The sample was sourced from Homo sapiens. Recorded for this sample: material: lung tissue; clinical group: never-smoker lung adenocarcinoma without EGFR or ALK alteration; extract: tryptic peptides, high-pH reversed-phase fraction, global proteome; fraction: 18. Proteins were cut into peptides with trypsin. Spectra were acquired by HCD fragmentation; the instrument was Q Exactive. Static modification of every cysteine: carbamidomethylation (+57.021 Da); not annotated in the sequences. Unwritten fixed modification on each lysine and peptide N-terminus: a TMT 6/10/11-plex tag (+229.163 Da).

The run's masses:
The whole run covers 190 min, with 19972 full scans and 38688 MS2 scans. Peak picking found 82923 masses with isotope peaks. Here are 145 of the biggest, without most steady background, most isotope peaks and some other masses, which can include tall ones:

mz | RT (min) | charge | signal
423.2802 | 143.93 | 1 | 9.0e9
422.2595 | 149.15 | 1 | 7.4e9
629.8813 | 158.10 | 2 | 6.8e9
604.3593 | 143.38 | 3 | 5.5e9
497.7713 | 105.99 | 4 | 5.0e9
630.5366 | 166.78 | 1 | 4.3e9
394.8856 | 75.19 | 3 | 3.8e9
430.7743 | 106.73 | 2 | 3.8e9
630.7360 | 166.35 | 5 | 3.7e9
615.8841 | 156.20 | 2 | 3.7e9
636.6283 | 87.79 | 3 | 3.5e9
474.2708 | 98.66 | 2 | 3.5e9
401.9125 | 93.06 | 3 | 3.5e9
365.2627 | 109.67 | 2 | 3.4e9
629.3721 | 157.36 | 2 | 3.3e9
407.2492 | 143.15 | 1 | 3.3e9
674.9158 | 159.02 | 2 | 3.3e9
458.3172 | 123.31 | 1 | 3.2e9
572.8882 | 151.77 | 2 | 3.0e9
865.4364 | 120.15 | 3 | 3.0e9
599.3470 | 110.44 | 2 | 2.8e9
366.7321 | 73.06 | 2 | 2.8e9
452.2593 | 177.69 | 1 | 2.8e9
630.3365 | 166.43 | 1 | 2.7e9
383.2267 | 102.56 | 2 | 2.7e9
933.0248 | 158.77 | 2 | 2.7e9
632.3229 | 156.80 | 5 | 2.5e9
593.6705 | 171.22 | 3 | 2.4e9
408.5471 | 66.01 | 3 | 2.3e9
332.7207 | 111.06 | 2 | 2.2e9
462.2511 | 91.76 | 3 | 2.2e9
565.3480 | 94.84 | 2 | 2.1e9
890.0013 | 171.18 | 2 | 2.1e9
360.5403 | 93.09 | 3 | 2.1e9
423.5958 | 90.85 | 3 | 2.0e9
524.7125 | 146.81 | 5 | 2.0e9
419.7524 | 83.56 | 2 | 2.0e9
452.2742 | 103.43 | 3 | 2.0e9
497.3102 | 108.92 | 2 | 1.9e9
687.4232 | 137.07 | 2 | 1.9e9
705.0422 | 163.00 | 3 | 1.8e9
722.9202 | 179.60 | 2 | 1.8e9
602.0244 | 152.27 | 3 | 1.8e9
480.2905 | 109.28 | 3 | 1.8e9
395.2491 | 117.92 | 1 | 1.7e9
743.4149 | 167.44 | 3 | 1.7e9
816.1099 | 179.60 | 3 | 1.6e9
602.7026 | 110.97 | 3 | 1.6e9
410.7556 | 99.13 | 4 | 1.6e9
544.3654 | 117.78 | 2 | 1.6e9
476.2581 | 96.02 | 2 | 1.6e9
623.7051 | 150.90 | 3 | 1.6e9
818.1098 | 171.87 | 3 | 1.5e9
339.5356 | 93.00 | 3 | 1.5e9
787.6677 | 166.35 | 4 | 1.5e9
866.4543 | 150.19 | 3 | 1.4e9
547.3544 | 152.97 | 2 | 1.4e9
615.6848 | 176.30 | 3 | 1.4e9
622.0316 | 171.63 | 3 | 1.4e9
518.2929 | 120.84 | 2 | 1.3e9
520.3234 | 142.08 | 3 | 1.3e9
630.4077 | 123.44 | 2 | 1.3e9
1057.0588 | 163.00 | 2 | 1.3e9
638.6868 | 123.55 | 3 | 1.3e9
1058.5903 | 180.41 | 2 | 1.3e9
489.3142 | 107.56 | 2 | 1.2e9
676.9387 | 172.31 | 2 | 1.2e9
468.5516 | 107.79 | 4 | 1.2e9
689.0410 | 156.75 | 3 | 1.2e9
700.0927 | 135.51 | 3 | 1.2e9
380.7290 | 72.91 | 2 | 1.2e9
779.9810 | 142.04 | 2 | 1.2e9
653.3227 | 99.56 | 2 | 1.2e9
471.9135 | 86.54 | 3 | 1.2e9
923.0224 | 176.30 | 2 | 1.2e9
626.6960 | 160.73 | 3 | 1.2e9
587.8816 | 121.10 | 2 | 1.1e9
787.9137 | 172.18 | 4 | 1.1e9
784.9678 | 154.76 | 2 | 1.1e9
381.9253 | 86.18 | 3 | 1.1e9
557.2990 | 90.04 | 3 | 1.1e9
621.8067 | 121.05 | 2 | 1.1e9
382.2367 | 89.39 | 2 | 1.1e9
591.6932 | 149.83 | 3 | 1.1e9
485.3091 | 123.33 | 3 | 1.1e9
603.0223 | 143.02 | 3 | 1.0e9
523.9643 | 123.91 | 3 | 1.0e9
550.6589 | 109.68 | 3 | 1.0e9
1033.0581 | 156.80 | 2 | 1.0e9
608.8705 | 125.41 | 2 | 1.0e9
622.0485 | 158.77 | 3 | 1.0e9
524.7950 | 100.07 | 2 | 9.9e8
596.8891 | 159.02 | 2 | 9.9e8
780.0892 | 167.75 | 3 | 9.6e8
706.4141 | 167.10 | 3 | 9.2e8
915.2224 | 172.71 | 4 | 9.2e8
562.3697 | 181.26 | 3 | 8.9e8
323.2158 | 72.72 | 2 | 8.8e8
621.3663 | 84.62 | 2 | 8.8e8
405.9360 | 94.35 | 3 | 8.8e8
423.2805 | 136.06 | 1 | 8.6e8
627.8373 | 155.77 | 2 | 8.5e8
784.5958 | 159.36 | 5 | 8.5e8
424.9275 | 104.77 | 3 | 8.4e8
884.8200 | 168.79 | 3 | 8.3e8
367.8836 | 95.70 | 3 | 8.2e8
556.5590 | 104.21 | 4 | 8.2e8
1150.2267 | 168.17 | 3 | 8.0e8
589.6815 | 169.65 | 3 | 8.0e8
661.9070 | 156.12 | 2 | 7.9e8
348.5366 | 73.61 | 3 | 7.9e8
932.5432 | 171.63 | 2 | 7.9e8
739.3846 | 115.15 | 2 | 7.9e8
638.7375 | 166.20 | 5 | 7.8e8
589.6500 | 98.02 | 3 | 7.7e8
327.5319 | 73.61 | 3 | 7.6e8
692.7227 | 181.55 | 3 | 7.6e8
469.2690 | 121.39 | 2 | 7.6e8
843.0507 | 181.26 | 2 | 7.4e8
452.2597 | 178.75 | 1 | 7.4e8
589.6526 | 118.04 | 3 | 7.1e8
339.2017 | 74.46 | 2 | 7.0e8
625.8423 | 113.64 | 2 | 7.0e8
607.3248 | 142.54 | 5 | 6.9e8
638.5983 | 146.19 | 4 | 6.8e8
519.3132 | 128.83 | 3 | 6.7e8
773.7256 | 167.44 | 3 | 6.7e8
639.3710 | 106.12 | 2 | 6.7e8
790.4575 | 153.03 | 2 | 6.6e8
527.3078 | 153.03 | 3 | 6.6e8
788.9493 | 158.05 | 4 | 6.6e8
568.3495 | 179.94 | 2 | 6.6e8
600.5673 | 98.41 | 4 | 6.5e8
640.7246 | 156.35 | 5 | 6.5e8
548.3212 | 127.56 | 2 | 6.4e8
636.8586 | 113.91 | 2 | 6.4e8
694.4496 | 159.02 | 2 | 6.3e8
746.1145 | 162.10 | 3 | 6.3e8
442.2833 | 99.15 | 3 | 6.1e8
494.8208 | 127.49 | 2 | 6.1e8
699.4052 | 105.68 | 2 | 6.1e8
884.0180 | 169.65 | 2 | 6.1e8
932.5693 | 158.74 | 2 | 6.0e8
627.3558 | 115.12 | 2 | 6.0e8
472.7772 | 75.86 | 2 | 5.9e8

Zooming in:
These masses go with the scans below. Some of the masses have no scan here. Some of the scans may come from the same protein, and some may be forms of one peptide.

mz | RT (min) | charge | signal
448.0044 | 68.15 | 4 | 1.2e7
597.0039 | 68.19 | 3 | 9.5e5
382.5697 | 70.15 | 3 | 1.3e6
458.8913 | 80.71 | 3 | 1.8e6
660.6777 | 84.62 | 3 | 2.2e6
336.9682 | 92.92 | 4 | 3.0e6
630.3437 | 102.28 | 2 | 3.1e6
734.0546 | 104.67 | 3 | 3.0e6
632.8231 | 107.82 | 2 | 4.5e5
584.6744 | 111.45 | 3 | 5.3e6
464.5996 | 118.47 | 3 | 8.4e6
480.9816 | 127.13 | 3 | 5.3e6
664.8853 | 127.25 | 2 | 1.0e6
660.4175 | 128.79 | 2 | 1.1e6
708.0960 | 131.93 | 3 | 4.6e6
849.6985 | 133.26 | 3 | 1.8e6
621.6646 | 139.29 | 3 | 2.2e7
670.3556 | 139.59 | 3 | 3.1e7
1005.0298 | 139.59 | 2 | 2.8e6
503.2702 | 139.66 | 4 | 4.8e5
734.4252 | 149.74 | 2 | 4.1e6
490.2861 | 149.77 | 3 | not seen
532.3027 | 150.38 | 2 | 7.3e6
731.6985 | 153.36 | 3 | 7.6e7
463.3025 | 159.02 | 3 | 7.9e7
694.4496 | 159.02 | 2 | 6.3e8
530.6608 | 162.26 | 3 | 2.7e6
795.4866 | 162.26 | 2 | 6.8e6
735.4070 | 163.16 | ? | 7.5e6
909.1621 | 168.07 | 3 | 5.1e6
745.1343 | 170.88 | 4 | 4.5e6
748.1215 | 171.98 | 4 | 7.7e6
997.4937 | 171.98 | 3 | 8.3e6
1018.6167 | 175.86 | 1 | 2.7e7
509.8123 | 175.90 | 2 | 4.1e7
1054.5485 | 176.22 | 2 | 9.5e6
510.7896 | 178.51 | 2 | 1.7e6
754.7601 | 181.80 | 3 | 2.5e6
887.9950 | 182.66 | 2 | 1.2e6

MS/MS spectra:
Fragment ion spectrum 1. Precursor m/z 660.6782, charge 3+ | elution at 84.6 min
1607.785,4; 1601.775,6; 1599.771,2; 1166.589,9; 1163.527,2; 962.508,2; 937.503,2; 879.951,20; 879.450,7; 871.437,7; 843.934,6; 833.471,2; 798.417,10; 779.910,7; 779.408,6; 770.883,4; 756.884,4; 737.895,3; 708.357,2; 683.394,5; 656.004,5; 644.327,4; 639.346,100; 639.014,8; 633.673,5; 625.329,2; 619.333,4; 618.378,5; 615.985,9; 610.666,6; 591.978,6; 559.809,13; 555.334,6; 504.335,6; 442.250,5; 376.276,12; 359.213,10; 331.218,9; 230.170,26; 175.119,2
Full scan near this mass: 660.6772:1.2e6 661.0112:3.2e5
Shortlist:
1) EM(+15.99)LQDRESQNQK (confident)
Fragment annotation: 230.17 is tag ion; 331.22 is a(1); 359.21 is b(1); 376.28 is y(1); 442.25 is b(2)-CH4SO; 504.34 is y(2); 555.33 is b(3)-CH4SO; 559.81 is y(7)^2+; 618.38 is y(3); 619.33 is b(3); 639.35 is prec-CH4SO^3+; 683.39 is b(4)-CH4SO; 737.90 is y(10)^2+; 798.42 is b(5)-CH4SO; 833.47 is y(5); 962.51 is y(6)

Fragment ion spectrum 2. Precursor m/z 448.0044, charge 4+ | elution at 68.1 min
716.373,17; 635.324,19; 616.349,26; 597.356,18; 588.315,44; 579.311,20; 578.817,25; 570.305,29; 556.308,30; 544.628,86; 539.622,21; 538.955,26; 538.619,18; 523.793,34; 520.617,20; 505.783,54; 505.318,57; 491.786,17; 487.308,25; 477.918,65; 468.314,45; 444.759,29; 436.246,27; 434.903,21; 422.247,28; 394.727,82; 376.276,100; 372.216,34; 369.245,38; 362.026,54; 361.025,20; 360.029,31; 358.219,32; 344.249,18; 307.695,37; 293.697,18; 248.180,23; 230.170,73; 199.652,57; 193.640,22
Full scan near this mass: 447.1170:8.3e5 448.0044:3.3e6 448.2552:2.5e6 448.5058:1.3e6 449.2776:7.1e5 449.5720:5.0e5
Shortlist:
1) RVEEQREQEK (confident)
Fragment annotation: 193.64 is b(1)^2+; 230.17 is tag ion; 307.70 is b(3)^2+; 372.22 is b(4)^2+; 376.28 is y(1); 436.25 is b(5)^2+; 468.31 is b(2)-NH3; 487.31 is y(2)-H2O; 505.32 is y(2); 505.78 is b(6)-NH3^2+; 523.79 is y(6)^2+; 570.31 is b(7)-NH3^2+; 578.82 is b(7)^2+; 579.31 is y(7)-H2O^2+; 588.32 is y(7)^2+; 597.36 is b(3)-NH3; 616.35 is y(3)-NH3

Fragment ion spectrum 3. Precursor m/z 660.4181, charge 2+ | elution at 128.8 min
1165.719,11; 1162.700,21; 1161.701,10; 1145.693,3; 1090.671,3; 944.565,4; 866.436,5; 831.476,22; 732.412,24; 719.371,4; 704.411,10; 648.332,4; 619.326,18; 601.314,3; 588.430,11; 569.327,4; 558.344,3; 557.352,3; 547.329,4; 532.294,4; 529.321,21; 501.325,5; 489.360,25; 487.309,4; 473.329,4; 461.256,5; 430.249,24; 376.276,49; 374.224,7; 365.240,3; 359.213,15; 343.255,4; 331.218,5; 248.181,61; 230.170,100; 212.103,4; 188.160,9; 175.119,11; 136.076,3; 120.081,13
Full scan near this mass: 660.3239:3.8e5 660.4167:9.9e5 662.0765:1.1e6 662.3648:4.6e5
Shortlist:
1) GSSASLVLK (confident)
Fragment annotation: 230.17 is tag ion; 374.22 is b(2); 376.28 is y(1); 461.26 is b(3); 489.36 is y(2); 532.29 is b(4); 588.43 is y(3); 601.31 is b(5)-H2O; 619.33 is b(5); 704.41 is a(6); 732.41 is b(6); 831.48 is b(7); 944.57 is b(8)

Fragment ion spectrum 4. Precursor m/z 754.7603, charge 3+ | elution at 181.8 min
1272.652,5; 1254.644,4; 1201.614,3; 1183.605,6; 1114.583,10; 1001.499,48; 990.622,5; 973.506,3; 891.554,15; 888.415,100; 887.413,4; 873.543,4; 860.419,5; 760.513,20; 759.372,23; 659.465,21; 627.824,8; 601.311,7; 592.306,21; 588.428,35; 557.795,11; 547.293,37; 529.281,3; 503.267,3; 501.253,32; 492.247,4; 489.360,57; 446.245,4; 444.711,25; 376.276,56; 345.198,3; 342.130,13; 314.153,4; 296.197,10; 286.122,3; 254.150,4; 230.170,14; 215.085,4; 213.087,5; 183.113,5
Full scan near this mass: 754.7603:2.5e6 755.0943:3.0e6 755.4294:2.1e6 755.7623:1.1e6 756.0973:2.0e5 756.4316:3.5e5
Shortlist:
1) DTTPDELLSAVMTAVLK (confident)
Fragment annotation: 213.09 is internal PD; 230.17 is tag ion; 342.13 is internal PDE; 345.20 is b(1); 376.28 is y(1); 446.25 is b(2); 489.36 is y(2); 529.28 is b(3)-H2O; 547.29 is b(3); 588.43 is y(3); 659.47 is y(4); 759.37 is b(5); 760.51 is y(5); 860.42 is a(6); 873.54 is y(6)-H2O; 888.42 is b(6); 891.55 is y(6); 973.51 is a(7); 990.62 is y(7); 1001.50 is b(7); 1114.58 is b(8); 1183.61 is b(9)-H2O; 1201.61 is b(9); 1254.64 is b(10)-H2O; 1272.65 is b(10)

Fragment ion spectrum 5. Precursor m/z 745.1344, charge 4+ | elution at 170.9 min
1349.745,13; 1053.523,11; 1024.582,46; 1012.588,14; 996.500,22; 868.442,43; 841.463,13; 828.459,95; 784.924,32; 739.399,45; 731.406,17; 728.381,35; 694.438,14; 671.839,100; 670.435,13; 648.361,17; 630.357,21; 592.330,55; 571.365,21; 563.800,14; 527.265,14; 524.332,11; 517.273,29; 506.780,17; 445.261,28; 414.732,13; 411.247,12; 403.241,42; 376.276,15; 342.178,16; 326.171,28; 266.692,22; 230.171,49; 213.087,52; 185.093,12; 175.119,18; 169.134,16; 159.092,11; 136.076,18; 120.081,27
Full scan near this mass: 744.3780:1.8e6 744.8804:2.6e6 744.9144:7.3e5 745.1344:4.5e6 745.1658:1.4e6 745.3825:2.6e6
Shortlist:
1) SQFFEQGSSDSVVPDLPVPTISAPSR with an M+1 precursor (confident)
Fragment annotation: 120.08 is imm F; 175.12 is y(1); 185.09 is internal PS; 213.09 is internal PD; 230.17 is tag ion; 326.17 is internal PDL; 342.18 is y(3)-NH3; 414.73 is y(8)^2+; 445.26 is b(2); 517.27 is y(5); 592.33 is b(3); 630.36 is y(6); 731.41 is y(7); 739.40 is b(4); 828.46 is y(8); 868.44 is b(5); 996.50 is b(6); 1024.58 is y(10); 1053.52 is b(7); 1349.75 is y(13)

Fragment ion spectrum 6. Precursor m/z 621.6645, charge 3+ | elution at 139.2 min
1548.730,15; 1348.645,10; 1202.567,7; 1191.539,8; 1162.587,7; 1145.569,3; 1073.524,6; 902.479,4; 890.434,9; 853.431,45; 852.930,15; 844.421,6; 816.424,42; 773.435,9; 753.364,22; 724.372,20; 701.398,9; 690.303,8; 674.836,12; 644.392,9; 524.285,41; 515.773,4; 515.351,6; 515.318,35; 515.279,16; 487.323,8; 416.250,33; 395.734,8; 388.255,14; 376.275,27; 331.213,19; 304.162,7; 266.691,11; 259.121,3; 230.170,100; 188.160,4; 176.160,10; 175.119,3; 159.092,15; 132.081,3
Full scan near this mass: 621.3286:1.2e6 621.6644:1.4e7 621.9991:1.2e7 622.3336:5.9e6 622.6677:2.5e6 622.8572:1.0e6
Shortlist:
1) WVWDQEEERK (confident)
Fragment annotation: 159.09 is imm W; 230.17 is tag ion; 266.69 is y(2)^2+; 331.21 is y(3)^2+; 376.28 is y(1); 388.26 is a(1); 395.73 is y(4)^2+; 416.25 is b(1); 487.32 is a(2); 515.28 is y(6)-H2O^2+; 515.32 is b(2); 515.35 is y(2)-NH3; 515.77 is y(6)-NH3^2+; 524.29 is y(6)^2+; 644.39 is y(3)-NH3; 674.84 is y(8)^2+; 701.40 is b(3); 724.37 is y(9)^2+; 773.44 is y(4)-NH3; 816.42 is b(4); 902.48 is y(5)-NH3; 1073.52 is b(6); 1145.57 is y(7)-NH3; 1162.59 is y(7); 1202.57 is b(7)

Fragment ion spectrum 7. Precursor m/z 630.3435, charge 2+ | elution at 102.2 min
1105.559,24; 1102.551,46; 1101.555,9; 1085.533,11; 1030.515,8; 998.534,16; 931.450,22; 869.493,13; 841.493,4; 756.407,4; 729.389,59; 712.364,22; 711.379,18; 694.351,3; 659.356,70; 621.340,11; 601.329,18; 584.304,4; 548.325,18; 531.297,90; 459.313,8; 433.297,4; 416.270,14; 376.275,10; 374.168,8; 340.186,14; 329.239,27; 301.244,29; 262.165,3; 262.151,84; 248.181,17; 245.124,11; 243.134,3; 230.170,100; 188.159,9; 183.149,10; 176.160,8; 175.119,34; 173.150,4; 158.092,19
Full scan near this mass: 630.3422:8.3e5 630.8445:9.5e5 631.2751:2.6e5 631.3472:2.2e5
Shortlist:
1) VSDQPLESR (confident)
Fragment annotation: 158.09 is y(1)-NH3; 175.12 is y(1); 230.17 is tag ion; 243.13 is internal LE; 245.12 is y(2)-NH3; 262.15 is y(2); 301.24 is a(1); 329.24 is b(1); 340.19 is internal PLE; 374.17 is y(3)-NH3; 416.27 is b(2); 531.30 is b(3); 584.30 is y(5)-NH3; 601.33 is y(5); 621.34 is prec-H2O^2+; 659.36 is b(4); 711.38 is y(6)-H2O; 712.36 is y(6)-NH3; 729.39 is y(6); 756.41 is b(5); 841.49 is a(6); 869.49 is b(6); 931.45 is y(8); 998.53 is b(7)

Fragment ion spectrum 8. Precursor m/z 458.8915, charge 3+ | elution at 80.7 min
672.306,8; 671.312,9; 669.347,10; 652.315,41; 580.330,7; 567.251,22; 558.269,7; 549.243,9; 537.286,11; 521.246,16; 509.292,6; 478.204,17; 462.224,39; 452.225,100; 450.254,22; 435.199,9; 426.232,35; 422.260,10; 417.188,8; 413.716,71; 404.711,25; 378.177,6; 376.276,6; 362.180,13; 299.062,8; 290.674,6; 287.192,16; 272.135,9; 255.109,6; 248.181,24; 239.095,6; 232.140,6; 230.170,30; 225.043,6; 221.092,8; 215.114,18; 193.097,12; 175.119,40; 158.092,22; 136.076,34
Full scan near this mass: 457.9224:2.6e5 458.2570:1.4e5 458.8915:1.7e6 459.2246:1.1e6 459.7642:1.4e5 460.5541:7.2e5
Shortlist:
1) GYSDRDGYGR (confident)
Fragment annotation: 136.08 is imm Y; 158.09 is y(1)-NH3; 175.12 is y(1); 193.10 is internal GY-CO; 215.11 is y(2)-NH3; 221.09 is internal GY; 230.17 is tag ion; 232.14 is y(2); 272.14 is internal DR; 287.19 is b(1); 362.18 is y(6)^2+; 378.18 is y(3)-NH3; 404.71 is b(5)^2+; 422.26 is a(2); 435.20 is y(4)-NH3; 450.25 is b(2); 452.23 is y(4); 462.22 is b(6)^2+; 509.29 is a(3); 537.29 is b(3); 549.24 is y(5)-H2O; 567.25 is y(5); 652.32 is b(4)

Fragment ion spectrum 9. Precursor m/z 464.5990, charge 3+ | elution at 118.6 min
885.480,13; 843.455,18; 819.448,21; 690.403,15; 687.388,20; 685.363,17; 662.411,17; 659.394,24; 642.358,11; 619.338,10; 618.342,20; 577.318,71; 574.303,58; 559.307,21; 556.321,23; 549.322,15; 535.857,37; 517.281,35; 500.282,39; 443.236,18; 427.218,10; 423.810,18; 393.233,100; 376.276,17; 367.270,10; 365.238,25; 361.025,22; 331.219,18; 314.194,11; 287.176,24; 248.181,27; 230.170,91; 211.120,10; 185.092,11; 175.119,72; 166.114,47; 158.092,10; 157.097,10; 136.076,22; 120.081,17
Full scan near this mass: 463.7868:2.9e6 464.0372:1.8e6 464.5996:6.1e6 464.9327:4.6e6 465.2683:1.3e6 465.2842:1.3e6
Shortlist:
1) YPSLELERR (confident)
Fragment annotation: 136.08 is imm Y; 157.10 is internal PS-CO; 158.09 is y(1)-NH3; 166.11 is y(2)^2+; 175.12 is y(1); 185.09 is internal PS; 230.17 is tag ion; 287.18 is y(4)^2+; 314.19 is y(2)-NH3; 331.22 is y(2); 365.24 is a(1); 393.23 is b(1); 427.22 is internal PSLE; 443.24 is y(3)-NH3; 500.28 is y(8)^2+; 549.32 is a(3); 556.32 is y(4)-NH3; 559.31 is b(3)-H2O; 577.32 is b(3); 662.41 is a(4); 685.36 is y(5)-NH3; 690.40 is b(4); 819.45 is b(5); 885.48 is y(7)-NH3

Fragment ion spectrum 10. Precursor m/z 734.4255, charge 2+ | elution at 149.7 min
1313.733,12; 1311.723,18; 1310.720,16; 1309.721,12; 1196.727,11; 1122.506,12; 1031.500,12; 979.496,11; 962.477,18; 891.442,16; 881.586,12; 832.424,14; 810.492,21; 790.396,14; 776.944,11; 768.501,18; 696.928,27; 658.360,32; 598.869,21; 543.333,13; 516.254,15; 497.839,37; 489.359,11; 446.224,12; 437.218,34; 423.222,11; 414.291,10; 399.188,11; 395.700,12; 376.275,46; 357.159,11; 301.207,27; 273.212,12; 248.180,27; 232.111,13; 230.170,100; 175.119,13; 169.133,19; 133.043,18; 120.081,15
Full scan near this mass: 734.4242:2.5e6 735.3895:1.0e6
Shortlist:
1) ALEDSSFLK (confident)
Fragment annotation: 120.08 is imm F; 230.17 is tag ion; 273.21 is a(1); 301.21 is b(1); 376.28 is y(1); 414.29 is b(2); 489.36 is y(2); 543.33 is b(3); 658.36 is b(4); 810.49 is y(5); 832.42 is b(6); 979.50 is b(7)

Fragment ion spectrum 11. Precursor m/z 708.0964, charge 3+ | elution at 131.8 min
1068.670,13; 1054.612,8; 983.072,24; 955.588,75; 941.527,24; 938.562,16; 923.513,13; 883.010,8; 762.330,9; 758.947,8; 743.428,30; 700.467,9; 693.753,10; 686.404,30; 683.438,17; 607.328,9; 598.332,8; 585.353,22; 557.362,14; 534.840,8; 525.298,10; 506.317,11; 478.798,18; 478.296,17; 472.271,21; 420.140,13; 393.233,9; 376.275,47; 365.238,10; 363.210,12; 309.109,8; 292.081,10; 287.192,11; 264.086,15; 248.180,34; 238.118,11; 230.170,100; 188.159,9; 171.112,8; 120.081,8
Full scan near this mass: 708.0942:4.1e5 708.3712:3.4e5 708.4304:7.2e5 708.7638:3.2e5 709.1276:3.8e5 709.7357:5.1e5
Shortlist:
1) GQGLTGPTLLPGTPARK (confident)
Fragment annotation: 171.11 is internal GL; 230.17 is tag ion; 287.19 is b(1); 376.28 is y(1); 472.27 is b(3); 478.30 is y(7)^2+; 478.80 is y(7)^2+ isotope; 534.84 is y(8)^2+; 557.36 is a(4); 585.35 is b(4); 683.44 is y(4)-NH3; 686.40 is b(5); 700.47 is y(4); 743.43 is b(6); 923.51 is b(8)-H2O; 938.56 is y(7)-NH3; 941.53 is b(8); 955.59 is y(7); 1054.61 is b(9); 1068.67 is y(8)

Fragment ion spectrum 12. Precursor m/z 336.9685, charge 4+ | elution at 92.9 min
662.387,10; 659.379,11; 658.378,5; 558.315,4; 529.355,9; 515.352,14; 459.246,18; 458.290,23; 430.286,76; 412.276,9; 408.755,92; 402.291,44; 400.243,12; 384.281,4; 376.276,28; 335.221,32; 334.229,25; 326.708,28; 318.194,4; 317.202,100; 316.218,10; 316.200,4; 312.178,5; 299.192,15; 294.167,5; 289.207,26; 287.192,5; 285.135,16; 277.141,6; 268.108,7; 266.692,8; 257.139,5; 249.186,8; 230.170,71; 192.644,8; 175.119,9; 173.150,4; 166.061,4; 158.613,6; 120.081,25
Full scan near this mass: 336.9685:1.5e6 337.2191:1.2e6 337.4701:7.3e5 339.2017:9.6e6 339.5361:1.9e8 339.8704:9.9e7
Shortlist:
1) SIVFHRK (confident)
Fragment annotation: 120.08 is imm F; 230.17 is tag ion; 257.14 is internal FH-CO; 266.69 is y(2)^2+; 285.14 is internal FH; 289.21 is a(1); 294.17 is internal HR; 317.20 is b(1); 326.71 is y(3)-NH3^2+; 335.22 is y(3)^2+; 376.28 is y(1); 400.24 is y(4)-NH3^2+; 402.29 is a(2); 408.76 is y(4)^2+; 412.28 is b(2)-H2O; 430.29 is b(2); 458.29 is y(5)^2+; 515.35 is y(2)-NH3; 529.36 is b(3)

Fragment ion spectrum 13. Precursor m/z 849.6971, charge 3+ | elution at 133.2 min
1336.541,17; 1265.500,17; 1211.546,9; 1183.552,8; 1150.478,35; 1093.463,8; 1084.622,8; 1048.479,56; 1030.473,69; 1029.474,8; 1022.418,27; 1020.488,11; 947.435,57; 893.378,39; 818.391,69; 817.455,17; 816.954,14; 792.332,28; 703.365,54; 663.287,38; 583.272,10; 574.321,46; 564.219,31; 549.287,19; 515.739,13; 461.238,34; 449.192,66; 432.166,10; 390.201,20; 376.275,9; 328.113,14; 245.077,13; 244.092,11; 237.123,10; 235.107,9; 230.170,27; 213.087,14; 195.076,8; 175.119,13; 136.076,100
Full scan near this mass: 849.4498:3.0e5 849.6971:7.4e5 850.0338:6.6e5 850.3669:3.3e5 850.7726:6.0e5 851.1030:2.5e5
Shortlist:
1) CALEDETYADGAETEVDCNR (confident)
Fragment annotation: 136.08 is imm Y; 175.12 is y(1); 230.17 is tag ion; 235.11 is internal YA; 244.09 is internal ADG; 245.08 is internal ED; 390.20 is b(1); 432.17 is y(3)-NH3; 449.19 is y(3); 461.24 is b(2); 564.22 is y(4); 574.32 is b(3); 663.29 is y(5); 703.37 is b(4); 792.33 is y(6); 818.39 is b(5); 893.38 is y(7); 947.44 is b(6); 1020.49 is a(7); 1022.42 is y(8); 1030.47 is b(7)-H2O; 1048.48 is b(7); 1093.46 is y(9); 1150.48 is y(10); 1183.55 is a(8); 1211.55 is b(8); 1265.50 is y(11); 1336.54 is y(12)

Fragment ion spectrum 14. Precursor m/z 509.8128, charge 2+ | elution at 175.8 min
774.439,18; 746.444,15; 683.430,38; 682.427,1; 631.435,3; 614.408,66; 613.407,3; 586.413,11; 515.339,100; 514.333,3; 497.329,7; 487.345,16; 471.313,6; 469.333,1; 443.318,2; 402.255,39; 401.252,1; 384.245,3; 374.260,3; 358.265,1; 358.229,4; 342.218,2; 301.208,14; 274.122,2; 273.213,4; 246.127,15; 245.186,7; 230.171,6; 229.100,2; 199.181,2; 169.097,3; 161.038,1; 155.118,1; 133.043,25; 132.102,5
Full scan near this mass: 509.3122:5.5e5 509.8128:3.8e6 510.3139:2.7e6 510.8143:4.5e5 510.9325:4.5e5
Shortlist:
1) ATLVCLI (confident)
Fragment annotation: 132.10 is y(1); 133.04 is imm C(cam); 230.17 is tag ion; 245.19 is y(2); 246.13 is internal CL-CO; 273.21 is a(1); 274.12 is internal CL; 301.21 is b(1); 374.26 is a(2); 384.25 is b(2)-H2O; 402.26 is b(2); 487.35 is a(3); 497.33 is b(3)-H2O; 515.34 is b(3); 586.41 is a(4); 614.41 is b(4); 746.44 is a(5); 774.44 is b(5)

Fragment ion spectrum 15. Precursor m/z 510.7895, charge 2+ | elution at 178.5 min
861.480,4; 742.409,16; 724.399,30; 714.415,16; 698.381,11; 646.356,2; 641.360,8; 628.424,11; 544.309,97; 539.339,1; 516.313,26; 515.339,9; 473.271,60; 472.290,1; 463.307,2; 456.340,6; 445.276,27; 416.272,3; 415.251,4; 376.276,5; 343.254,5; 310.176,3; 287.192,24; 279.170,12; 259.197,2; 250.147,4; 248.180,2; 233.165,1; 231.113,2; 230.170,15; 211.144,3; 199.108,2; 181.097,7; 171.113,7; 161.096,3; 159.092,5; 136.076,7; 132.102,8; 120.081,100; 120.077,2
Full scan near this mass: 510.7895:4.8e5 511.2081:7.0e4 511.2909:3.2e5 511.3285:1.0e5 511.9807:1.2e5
Shortlist:
1) GWAPTFL (confident)
Fragment annotation: 120.08 is imm F; 132.10 is y(1); 159.09 is imm W; 171.11 is internal PT-CO; 181.10 is internal PT-H2O; 199.11 is internal PT; 230.17 is tag ion; 259.20 is a(1); 279.17 is y(2); 287.19 is b(1); 445.28 is a(2); 473.27 is b(2); 516.31 is a(3); 544.31 is b(3); 641.36 is b(4); 714.42 is a(5); 724.40 is b(5)-H2O; 742.41 is b(5)

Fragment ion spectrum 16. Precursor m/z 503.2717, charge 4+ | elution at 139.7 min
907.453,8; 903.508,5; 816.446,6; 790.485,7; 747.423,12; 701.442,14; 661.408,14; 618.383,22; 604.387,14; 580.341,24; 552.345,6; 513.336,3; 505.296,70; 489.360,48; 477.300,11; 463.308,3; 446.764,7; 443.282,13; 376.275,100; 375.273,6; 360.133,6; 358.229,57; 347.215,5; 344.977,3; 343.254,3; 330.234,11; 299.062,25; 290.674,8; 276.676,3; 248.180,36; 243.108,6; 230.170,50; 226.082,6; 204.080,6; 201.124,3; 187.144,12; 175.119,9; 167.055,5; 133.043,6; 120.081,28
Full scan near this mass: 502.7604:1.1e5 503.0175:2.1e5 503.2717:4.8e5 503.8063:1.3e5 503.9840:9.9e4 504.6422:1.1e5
Shortlist:
1) QFLECAQNQGDIK with an M+1 precursor (confident)
Fragment annotation: 120.08 is imm F; 133.04 is imm C(cam); 230.17 is tag ion; 243.11 is internal QN; 330.23 is a(1); 358.23 is b(1); 360.13 is internal CAQ; 376.28 is y(1); 477.30 is a(2); 489.36 is y(2); 505.30 is b(2); 604.39 is y(3); 618.38 is b(3); 661.41 is y(4); 747.42 is b(4); 903.51 is y(6); 907.45 is b(5)

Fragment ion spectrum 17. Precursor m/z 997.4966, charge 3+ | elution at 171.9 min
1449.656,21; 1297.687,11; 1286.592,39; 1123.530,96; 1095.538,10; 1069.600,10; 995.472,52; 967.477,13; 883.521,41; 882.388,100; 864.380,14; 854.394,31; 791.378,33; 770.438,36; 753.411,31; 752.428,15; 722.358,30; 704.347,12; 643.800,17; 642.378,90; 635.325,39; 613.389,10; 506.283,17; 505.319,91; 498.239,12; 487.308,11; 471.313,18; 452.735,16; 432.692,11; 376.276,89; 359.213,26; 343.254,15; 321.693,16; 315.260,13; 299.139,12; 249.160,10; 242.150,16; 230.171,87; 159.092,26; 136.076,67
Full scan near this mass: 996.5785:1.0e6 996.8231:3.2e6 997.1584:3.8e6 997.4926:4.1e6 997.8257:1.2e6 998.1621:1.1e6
Shortlist:
1) EFESCIQYYLENNWLQHEK with an M+2 precursor (confident)
Fragment annotation: 136.08 is imm Y; 159.09 is imm W; 230.17 is tag ion; 242.15 is internal IQ; 321.69 is y(3)^2+; 359.21 is b(1); 376.28 is y(1); 487.31 is y(2)-H2O; 505.32 is y(2); 506.28 is b(2); 635.33 is b(3); 642.38 is y(3); 704.35 is b(4)-H2O; 722.36 is b(4); 752.43 is y(4)-H2O; 753.41 is y(4)-NH3; 770.44 is y(4); 854.39 is a(5); 864.38 is b(5)-H2O; 882.39 is b(5); 883.52 is y(5); 967.48 is a(6); 995.47 is b(6); 1069.60 is y(6); 1095.54 is a(7); 1123.53 is b(7); 1286.59 is b(8); 1297.69 is y(8); 1449.66 is b(9)

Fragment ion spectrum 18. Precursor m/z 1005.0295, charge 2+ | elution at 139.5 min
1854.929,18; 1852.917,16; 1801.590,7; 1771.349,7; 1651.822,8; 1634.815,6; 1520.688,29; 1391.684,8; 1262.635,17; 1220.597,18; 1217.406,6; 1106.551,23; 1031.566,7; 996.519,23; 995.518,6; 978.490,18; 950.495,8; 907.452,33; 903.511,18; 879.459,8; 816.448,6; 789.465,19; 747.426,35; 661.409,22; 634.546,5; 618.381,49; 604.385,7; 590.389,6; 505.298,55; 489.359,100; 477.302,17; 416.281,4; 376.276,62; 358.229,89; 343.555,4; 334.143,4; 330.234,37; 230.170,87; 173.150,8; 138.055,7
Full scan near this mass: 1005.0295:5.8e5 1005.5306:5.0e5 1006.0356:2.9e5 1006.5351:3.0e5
Shortlist:
1) QFLECAQNQGDIK (confident)
Fragment annotation: 230.17 is tag ion; 330.23 is a(1); 358.23 is b(1); 376.28 is y(1); 477.30 is a(2); 489.36 is y(2); 505.30 is b(2); 590.39 is a(3); 604.39 is y(3); 618.38 is b(3); 661.41 is y(4); 747.43 is b(4); 789.47 is y(5); 879.46 is a(5); 903.51 is y(6); 907.45 is b(5); 950.50 is a(6); 978.49 is b(6); 996.52 is prec-NH3^2+; 1031.57 is y(7); 1106.55 is b(7); 1220.60 is b(8); 1262.64 is y(9); 1391.68 is y(10); 1520.69 is b(11); 1634.82 is y(12)-NH3; 1651.82 is y(12)

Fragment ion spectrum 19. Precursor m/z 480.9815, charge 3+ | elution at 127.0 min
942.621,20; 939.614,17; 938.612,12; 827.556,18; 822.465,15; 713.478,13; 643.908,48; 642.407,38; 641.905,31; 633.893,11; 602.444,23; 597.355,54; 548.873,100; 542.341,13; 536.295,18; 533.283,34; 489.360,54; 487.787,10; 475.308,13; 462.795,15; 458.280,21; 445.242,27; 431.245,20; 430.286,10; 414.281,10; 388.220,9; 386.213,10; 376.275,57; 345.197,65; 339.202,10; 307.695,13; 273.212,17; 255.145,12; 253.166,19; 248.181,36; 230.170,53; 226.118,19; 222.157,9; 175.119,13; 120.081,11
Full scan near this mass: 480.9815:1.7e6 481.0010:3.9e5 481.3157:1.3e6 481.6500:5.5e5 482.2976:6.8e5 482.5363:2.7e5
Shortlist:
1) DIRPQLLK (confident)
Fragment annotation: 226.12 is internal PQ; 230.17 is tag ion; 307.70 is b(3)^2+; 339.20 is internal PQL; 345.20 is b(1); 376.28 is y(1); 414.28 is y(5)^2+; 430.29 is a(2); 458.28 is b(2); 475.31 is prec-NH3^3+; 489.36 is y(2); 548.87 is y(7)^2+; 597.36 is b(3)-NH3; 602.44 is y(3); 713.48 is y(4)-NH3; 822.47 is b(5)-NH3; 827.56 is y(5)

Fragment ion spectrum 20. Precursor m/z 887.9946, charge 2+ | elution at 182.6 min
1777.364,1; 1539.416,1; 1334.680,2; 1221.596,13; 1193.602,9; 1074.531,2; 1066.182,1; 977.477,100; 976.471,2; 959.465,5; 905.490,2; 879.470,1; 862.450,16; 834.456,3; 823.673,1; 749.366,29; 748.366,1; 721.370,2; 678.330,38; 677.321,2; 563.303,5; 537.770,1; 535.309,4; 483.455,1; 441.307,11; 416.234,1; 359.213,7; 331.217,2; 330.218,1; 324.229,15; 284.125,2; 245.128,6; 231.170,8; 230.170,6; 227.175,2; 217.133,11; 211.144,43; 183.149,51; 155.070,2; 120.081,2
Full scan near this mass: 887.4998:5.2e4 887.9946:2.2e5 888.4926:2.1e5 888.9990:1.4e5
Shortlist:
1) EGFDALDPFIPILV (confident)
Fragment annotation: 120.08 is imm F; 183.15 is internal IP-CO; 211.14 is internal IP; 217.13 is internal PF-CO; 227.18 is internal IL; 230.17 is tag ion; 231.17 is y(2); 245.13 is internal PF; 324.23 is internal IPI; 331.22 is a(1); 359.21 is b(1); 416.23 is b(2); 441.31 is y(4); 535.31 is a(3); 563.30 is b(3); 678.33 is b(4); 721.37 is a(5); 749.37 is b(5); 834.46 is a(6); 862.45 is b(6); 959.47 is b(7)-H2O; 977.48 is b(7); 1074.53 is b(8); 1193.60 is a(9); 1221.60 is b(9); 1334.68 is b(10)

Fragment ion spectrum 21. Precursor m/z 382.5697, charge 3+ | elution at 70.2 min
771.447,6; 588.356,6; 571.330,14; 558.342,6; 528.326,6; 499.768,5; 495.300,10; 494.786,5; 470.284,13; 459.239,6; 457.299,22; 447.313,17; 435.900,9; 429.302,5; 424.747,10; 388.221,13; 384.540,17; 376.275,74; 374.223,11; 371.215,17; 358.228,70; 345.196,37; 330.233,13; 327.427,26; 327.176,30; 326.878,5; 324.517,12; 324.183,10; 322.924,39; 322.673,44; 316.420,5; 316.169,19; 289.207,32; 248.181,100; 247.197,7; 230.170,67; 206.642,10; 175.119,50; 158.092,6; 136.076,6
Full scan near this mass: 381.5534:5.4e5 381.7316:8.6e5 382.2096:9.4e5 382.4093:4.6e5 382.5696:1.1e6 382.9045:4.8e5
Shortlist:
1) QVTTVGRR (likely)
Fragment annotation: 158.09 is y(1)-NH3; 175.12 is y(1); 230.17 is tag ion; 330.23 is a(1); 358.23 is b(1); 371.22 is y(3)-NH3; 429.30 is a(2); 457.30 is b(2); 470.28 is y(4)-NH3; 558.34 is b(3); 571.33 is y(5)-NH3; 588.36 is y(5); 771.45 is y(7)-NH3

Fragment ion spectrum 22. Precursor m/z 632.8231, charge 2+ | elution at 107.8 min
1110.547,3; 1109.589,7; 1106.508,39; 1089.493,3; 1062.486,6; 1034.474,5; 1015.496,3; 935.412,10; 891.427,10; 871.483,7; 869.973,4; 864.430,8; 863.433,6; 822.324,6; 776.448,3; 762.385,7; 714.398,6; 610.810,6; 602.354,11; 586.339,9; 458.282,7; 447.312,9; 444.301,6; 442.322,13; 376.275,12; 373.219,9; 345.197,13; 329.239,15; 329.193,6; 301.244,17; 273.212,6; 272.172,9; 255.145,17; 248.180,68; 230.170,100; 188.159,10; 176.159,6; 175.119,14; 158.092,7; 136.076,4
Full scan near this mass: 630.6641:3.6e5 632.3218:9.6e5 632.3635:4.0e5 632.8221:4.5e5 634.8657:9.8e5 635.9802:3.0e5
Shortlist: no reliable match

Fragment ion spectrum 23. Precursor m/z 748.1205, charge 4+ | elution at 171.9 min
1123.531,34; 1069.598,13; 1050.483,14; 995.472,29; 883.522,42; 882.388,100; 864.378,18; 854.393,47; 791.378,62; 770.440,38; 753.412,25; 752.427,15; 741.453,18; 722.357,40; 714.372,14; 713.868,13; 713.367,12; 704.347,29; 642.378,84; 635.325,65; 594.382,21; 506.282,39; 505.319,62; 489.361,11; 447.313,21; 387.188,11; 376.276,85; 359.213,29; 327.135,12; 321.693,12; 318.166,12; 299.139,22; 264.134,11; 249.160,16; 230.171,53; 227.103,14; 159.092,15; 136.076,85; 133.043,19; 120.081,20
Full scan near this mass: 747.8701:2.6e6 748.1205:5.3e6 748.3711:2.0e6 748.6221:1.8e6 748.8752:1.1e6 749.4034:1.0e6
Shortlist:
1) EFESCIQYYLENNWLQHEK with an M+1 precursor (confident)
Fragment annotation: 120.08 is imm F; 133.04 is imm C(cam); 136.08 is imm Y; 159.09 is imm W; 230.17 is tag ion; 299.14 is internal YY-CO; 321.69 is y(3)^2+; 327.14 is internal YY; 359.21 is b(1); 376.28 is y(1); 505.32 is y(2); 506.28 is b(2); 635.33 is b(3); 642.38 is y(3); 704.35 is b(4)-H2O; 713.87 is y(9)^2+; 714.37 is y(9)^2+ isotope; 722.36 is b(4); 752.43 is y(4)-H2O; 753.41 is y(4)-NH3; 770.44 is y(4); 854.39 is a(5); 864.38 is b(5)-H2O; 882.39 is b(5); 883.52 is y(5); 995.47 is b(6); 1069.60 is y(6); 1123.53 is b(7)

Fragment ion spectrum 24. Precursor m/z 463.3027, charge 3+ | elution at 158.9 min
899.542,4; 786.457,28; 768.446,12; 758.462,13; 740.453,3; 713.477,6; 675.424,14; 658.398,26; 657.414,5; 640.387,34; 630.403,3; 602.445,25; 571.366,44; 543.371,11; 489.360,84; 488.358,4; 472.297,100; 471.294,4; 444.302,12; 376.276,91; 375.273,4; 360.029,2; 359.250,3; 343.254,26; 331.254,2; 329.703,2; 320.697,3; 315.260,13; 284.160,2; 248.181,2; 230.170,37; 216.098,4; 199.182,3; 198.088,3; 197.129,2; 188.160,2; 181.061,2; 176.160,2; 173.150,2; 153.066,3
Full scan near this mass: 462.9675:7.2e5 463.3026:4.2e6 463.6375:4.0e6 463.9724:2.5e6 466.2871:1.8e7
Shortlist:
1) IEVSQLLK (probable)
2) LEVSQILK (unlikely)
I/L variants: identical fragment masses.
Fragment annotation (top candidate): 198.09 is internal SQ-H2O; 216.10 is internal SQ; 230.17 is tag ion; 315.26 is a(1); 343.25 is b(1); 359.25 is y(1)-NH3; 376.28 is y(1); 444.30 is a(2); 472.30 is b(2); 489.36 is y(2); 543.37 is a(3); 571.37 is b(3); 602.45 is y(3); 630.40 is a(4); 640.39 is b(4)-H2O; 658.40 is b(4); 713.48 is y(4)-NH3; 758.46 is a(5); 768.45 is b(5)-H2O; 786.46 is b(5); 899.54 is b(6)

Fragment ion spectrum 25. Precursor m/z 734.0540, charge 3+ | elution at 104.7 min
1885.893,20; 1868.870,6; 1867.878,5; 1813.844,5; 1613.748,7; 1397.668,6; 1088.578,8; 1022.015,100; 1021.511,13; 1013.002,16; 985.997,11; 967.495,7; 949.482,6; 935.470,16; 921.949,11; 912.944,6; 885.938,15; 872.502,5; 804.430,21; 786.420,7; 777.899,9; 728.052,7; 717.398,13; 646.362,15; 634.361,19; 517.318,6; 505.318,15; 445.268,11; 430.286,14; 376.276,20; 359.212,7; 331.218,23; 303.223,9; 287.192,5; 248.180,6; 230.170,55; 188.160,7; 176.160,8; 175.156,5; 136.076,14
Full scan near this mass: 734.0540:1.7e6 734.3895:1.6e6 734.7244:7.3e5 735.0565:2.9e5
Shortlist:
1) TVSEASYQSERVEEK (confident)
Fragment annotation: 136.08 is imm Y; 230.17 is tag ion; 303.22 is a(1); 331.22 is b(1); 376.28 is y(1); 430.29 is b(2); 445.27 is y(5)^2+; 505.32 is y(2); 517.32 is b(3); 634.36 is y(3); 646.36 is b(4); 717.40 is b(5); 728.05 is prec-H2O^3+; 777.90 is y(11)^2+; 786.42 is b(6)-H2O; 804.43 is b(6); 872.50 is y(5)-NH3; 885.94 is y(13)^2+; 912.94 is b(14)^2+; 935.47 is y(14)^2+; 949.48 is b(7)-H2O; 967.50 is b(7); 1088.58 is y(7)-NH3

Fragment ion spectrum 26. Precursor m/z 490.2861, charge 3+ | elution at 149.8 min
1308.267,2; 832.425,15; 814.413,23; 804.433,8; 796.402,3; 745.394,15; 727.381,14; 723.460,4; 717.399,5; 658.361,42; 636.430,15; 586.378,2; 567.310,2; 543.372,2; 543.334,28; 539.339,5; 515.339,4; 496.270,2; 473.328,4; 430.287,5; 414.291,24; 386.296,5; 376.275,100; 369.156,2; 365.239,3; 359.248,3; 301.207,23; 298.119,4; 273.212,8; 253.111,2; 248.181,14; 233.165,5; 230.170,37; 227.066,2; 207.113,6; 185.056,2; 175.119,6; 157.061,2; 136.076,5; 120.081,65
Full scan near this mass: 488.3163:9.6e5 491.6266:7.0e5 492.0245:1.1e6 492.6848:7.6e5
Shortlist:
1) ALEDSSFLK with an M+1 precursor (confident)
Fragment annotation: 120.08 is imm F; 230.17 is tag ion; 273.21 is a(1); 301.21 is b(1); 359.25 is y(1)-NH3; 376.28 is y(1); 386.30 is a(2); 414.29 is b(2); 515.34 is a(3); 543.33 is b(3); 636.43 is y(3); 658.36 is b(4); 717.40 is a(5); 723.46 is y(4); 727.38 is b(5)-H2O; 745.39 is b(5); 804.43 is a(6); 814.41 is b(6)-H2O; 832.43 is b(6)

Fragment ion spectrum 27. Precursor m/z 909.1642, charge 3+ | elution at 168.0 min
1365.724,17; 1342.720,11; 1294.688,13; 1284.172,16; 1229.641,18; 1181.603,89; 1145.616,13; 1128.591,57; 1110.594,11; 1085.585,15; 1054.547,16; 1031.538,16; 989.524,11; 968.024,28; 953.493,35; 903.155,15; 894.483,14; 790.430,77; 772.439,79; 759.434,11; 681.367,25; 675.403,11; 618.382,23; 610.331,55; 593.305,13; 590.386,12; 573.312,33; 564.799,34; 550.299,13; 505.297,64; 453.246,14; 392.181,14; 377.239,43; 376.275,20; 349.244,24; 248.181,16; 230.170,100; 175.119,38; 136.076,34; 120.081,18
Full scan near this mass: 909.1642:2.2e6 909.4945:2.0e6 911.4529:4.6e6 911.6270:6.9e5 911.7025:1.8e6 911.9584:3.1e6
Shortlist:
1) FQIGDYLDIAITPPNRAPPPSGR with an M+1 precursor (confident)
Fragment annotation: 120.08 is imm F; 136.08 is imm Y; 175.12 is y(1); 230.17 is tag ion; 349.24 is a(1); 377.24 is b(1); 392.18 is internal DYL; 505.30 is b(2); 564.80 is y(11)-NH3^2+; 573.31 is y(11)^2+; 590.39 is a(3); 593.31 is y(6)-NH3; 610.33 is y(6); 618.38 is b(3); 675.40 is b(4); 681.37 is y(7); 772.44 is y(15)^2+; 790.43 is b(5); 903.16 is prec-NH3^3+; 953.49 is b(6); 968.02 is y(18)^2+; 1031.54 is y(10)-NH3; 1110.59 is y(21)^2+; 1128.59 is y(11)-NH3; 1145.62 is y(11); 1181.60 is b(8); 1229.64 is y(12)-NH3; 1294.69 is b(9); 1342.72 is y(13)-NH3; 1365.72 is b(10)

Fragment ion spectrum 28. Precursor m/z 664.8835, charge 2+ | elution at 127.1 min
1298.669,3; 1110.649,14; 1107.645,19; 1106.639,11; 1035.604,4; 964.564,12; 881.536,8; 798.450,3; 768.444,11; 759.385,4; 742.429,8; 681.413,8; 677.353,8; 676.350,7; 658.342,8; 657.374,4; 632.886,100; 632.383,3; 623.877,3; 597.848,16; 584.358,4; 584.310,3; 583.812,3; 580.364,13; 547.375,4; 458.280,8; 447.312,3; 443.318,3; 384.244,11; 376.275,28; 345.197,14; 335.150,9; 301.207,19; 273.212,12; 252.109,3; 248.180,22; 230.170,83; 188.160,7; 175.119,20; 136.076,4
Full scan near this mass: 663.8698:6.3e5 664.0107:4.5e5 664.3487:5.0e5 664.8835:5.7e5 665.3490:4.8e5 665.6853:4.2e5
Shortlist:
1) AM(+15.99)LSTGFK (probable)
Fragment annotation: 230.17 is tag ion; 273.21 is a(1); 301.21 is b(1); 376.28 is y(1); 384.24 is b(2)-CH4SO; 580.36 is y(3); 584.36 is b(4)-CH4SO; 632.89 is prec-CH4SO^2+; 681.41 is y(4); 742.43 is b(6)-CH4SO; 768.44 is y(5); 881.54 is y(6); 964.56 is y(7)-CH4SO

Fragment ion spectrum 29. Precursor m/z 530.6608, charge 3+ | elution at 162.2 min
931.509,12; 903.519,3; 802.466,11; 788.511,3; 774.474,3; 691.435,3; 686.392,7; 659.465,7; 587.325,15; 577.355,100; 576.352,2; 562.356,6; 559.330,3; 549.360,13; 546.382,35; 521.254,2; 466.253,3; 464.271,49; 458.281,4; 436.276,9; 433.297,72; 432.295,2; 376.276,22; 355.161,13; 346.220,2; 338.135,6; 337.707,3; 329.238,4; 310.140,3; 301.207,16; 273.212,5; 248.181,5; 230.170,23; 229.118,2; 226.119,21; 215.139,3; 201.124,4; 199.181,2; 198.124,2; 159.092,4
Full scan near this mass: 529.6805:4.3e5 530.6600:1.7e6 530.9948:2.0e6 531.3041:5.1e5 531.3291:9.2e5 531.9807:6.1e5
Shortlist:
1) AYLPQELLGK (confident)
Fragment annotation: 198.12 is internal PQ-CO; 226.12 is internal PQ; 230.17 is tag ion; 273.21 is a(1); 301.21 is b(1); 355.16 is internal PQE; 376.28 is y(1); 433.30 is y(2); 436.28 is a(2); 464.27 is b(2); 546.38 is y(3); 549.36 is a(3); 577.36 is b(3); 659.47 is y(4); 774.47 is a(5); 788.51 is y(5); 802.47 is b(5); 903.52 is a(6); 931.51 is b(6)

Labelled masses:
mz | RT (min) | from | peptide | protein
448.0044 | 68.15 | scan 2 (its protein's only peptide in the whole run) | RVEEQREQEK | WASF2 (rests on one peptide)
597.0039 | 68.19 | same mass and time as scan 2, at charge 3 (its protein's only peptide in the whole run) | RVEEQREQEK | WASF2 (rests on one peptide)
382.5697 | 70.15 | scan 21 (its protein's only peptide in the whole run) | QVTTVGRR (uncertain) | SLC43A2, if the peptide is right (rests on one peptide)
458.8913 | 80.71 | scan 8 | GYSDRDGYGR | RBMX
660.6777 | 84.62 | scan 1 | EM(+15.99)LQDRESQNQK | LMO7
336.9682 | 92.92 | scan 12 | SIVFHRK | RAN
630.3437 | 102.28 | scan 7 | VSDQPLESR | EHHADH
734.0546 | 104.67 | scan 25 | TVSEASYQSERVEEK | LMO7
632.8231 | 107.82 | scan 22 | unknown | -
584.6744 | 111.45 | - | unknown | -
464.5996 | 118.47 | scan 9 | YPSLELERR | HP1BP3
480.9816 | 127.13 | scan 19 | DIRPQLLK | HP1BP3
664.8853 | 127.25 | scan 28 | AM(+15.99)LSTGFK | CAD (or a close relative)
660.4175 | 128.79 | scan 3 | GSSASLVLK | SLC25A3
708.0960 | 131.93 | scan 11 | GQGLTGPTLLPGTPARK | EHHADH
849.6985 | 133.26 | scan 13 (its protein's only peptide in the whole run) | CALEDETYADGAETEVDCNR | FSTL1 (rests on one peptide)
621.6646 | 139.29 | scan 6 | WVWDQEEERK | LMO7
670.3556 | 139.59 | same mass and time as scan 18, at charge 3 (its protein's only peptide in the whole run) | QFLECAQNQGDIK | CHCHD2 (or a close relative) (rests on one peptide)
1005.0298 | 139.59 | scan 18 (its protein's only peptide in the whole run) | QFLECAQNQGDIK | CHCHD2 (or a close relative) (rests on one peptide)
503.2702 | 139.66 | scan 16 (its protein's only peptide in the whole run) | QFLECAQNQGDIK with an M+1 precursor | CHCHD2 (or a close relative) (rests on one peptide)
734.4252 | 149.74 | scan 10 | ALEDSSFLK | LMO7
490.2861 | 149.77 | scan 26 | ALEDSSFLK with an M+1 precursor | LMO7
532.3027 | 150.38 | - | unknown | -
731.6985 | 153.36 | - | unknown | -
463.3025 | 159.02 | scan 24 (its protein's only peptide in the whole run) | IEVSQLLK | CD47 (or a close relative) (rests on one peptide)
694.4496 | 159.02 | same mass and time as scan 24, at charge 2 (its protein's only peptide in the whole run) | IEVSQLLK | CD47 (or a close relative) (rests on one peptide)
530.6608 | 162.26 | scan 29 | AYLPQELLGK | DAP3
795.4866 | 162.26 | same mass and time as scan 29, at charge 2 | AYLPQELLGK | DAP3
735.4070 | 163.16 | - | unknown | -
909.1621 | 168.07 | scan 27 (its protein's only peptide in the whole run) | FQIGDYLDIAITPPNRAPPPSGR with an M+1 precursor | SAP18 (rests on one peptide)
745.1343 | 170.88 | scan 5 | SQFFEQGSSDSVVPDLPVPTISAPSR with an M+1 precursor | LMO7
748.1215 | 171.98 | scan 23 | EFESCIQYYLENNWLQHEK with an M+1 precursor | DAP3
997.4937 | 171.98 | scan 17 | EFESCIQYYLENNWLQHEK with an M+2 precursor | DAP3
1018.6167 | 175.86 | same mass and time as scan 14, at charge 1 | ATLVCLI | IGLC2 (or a close relative)
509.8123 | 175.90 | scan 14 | ATLVCLI | IGLC2 (or a close relative)
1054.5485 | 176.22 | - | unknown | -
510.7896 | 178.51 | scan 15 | GWAPTFL | SLC25A3
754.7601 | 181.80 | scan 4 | DTTPDELLSAVMTAVLK | ACAA1
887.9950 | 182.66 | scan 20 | EGFDALDPFIPILV | DAP3

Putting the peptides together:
- Scans 1, 5, 6, 10, 25 and 26: 5 peptides of LIM domain only protein 7 (LMO7, Q8WWI1). These scans cover residues 207-215, 783-794, 820-834 and 1197-1232 of its 1683 residues.
- Scans 3 and 15: 2 peptides of Solute carrier family 25 member 3 (SLC25A3, Q00325). These scans cover residues 122-128 and 296-304 of its 362 residues.
- Scans 7 and 11: 2 peptides of Peroxisomal bifunctional enzyme (EHHADH, Q08426). These scans cover residues 188-196 and 536-552 of its 723 residues.
- Scans 9 and 19: 2 peptides of Heterochromatin protein 1-binding protein 3 (HP1BP3, Q5SSJ5). These scans cover residues 191-199 and 295-302 of its 553 residues.
- Scans 17, 20, 23 and 29: 3 peptides of Small ribosomal subunit protein mS29 (DAP3, P51398). These scans cover residues 322-345 and 352-370 of its 398 residues.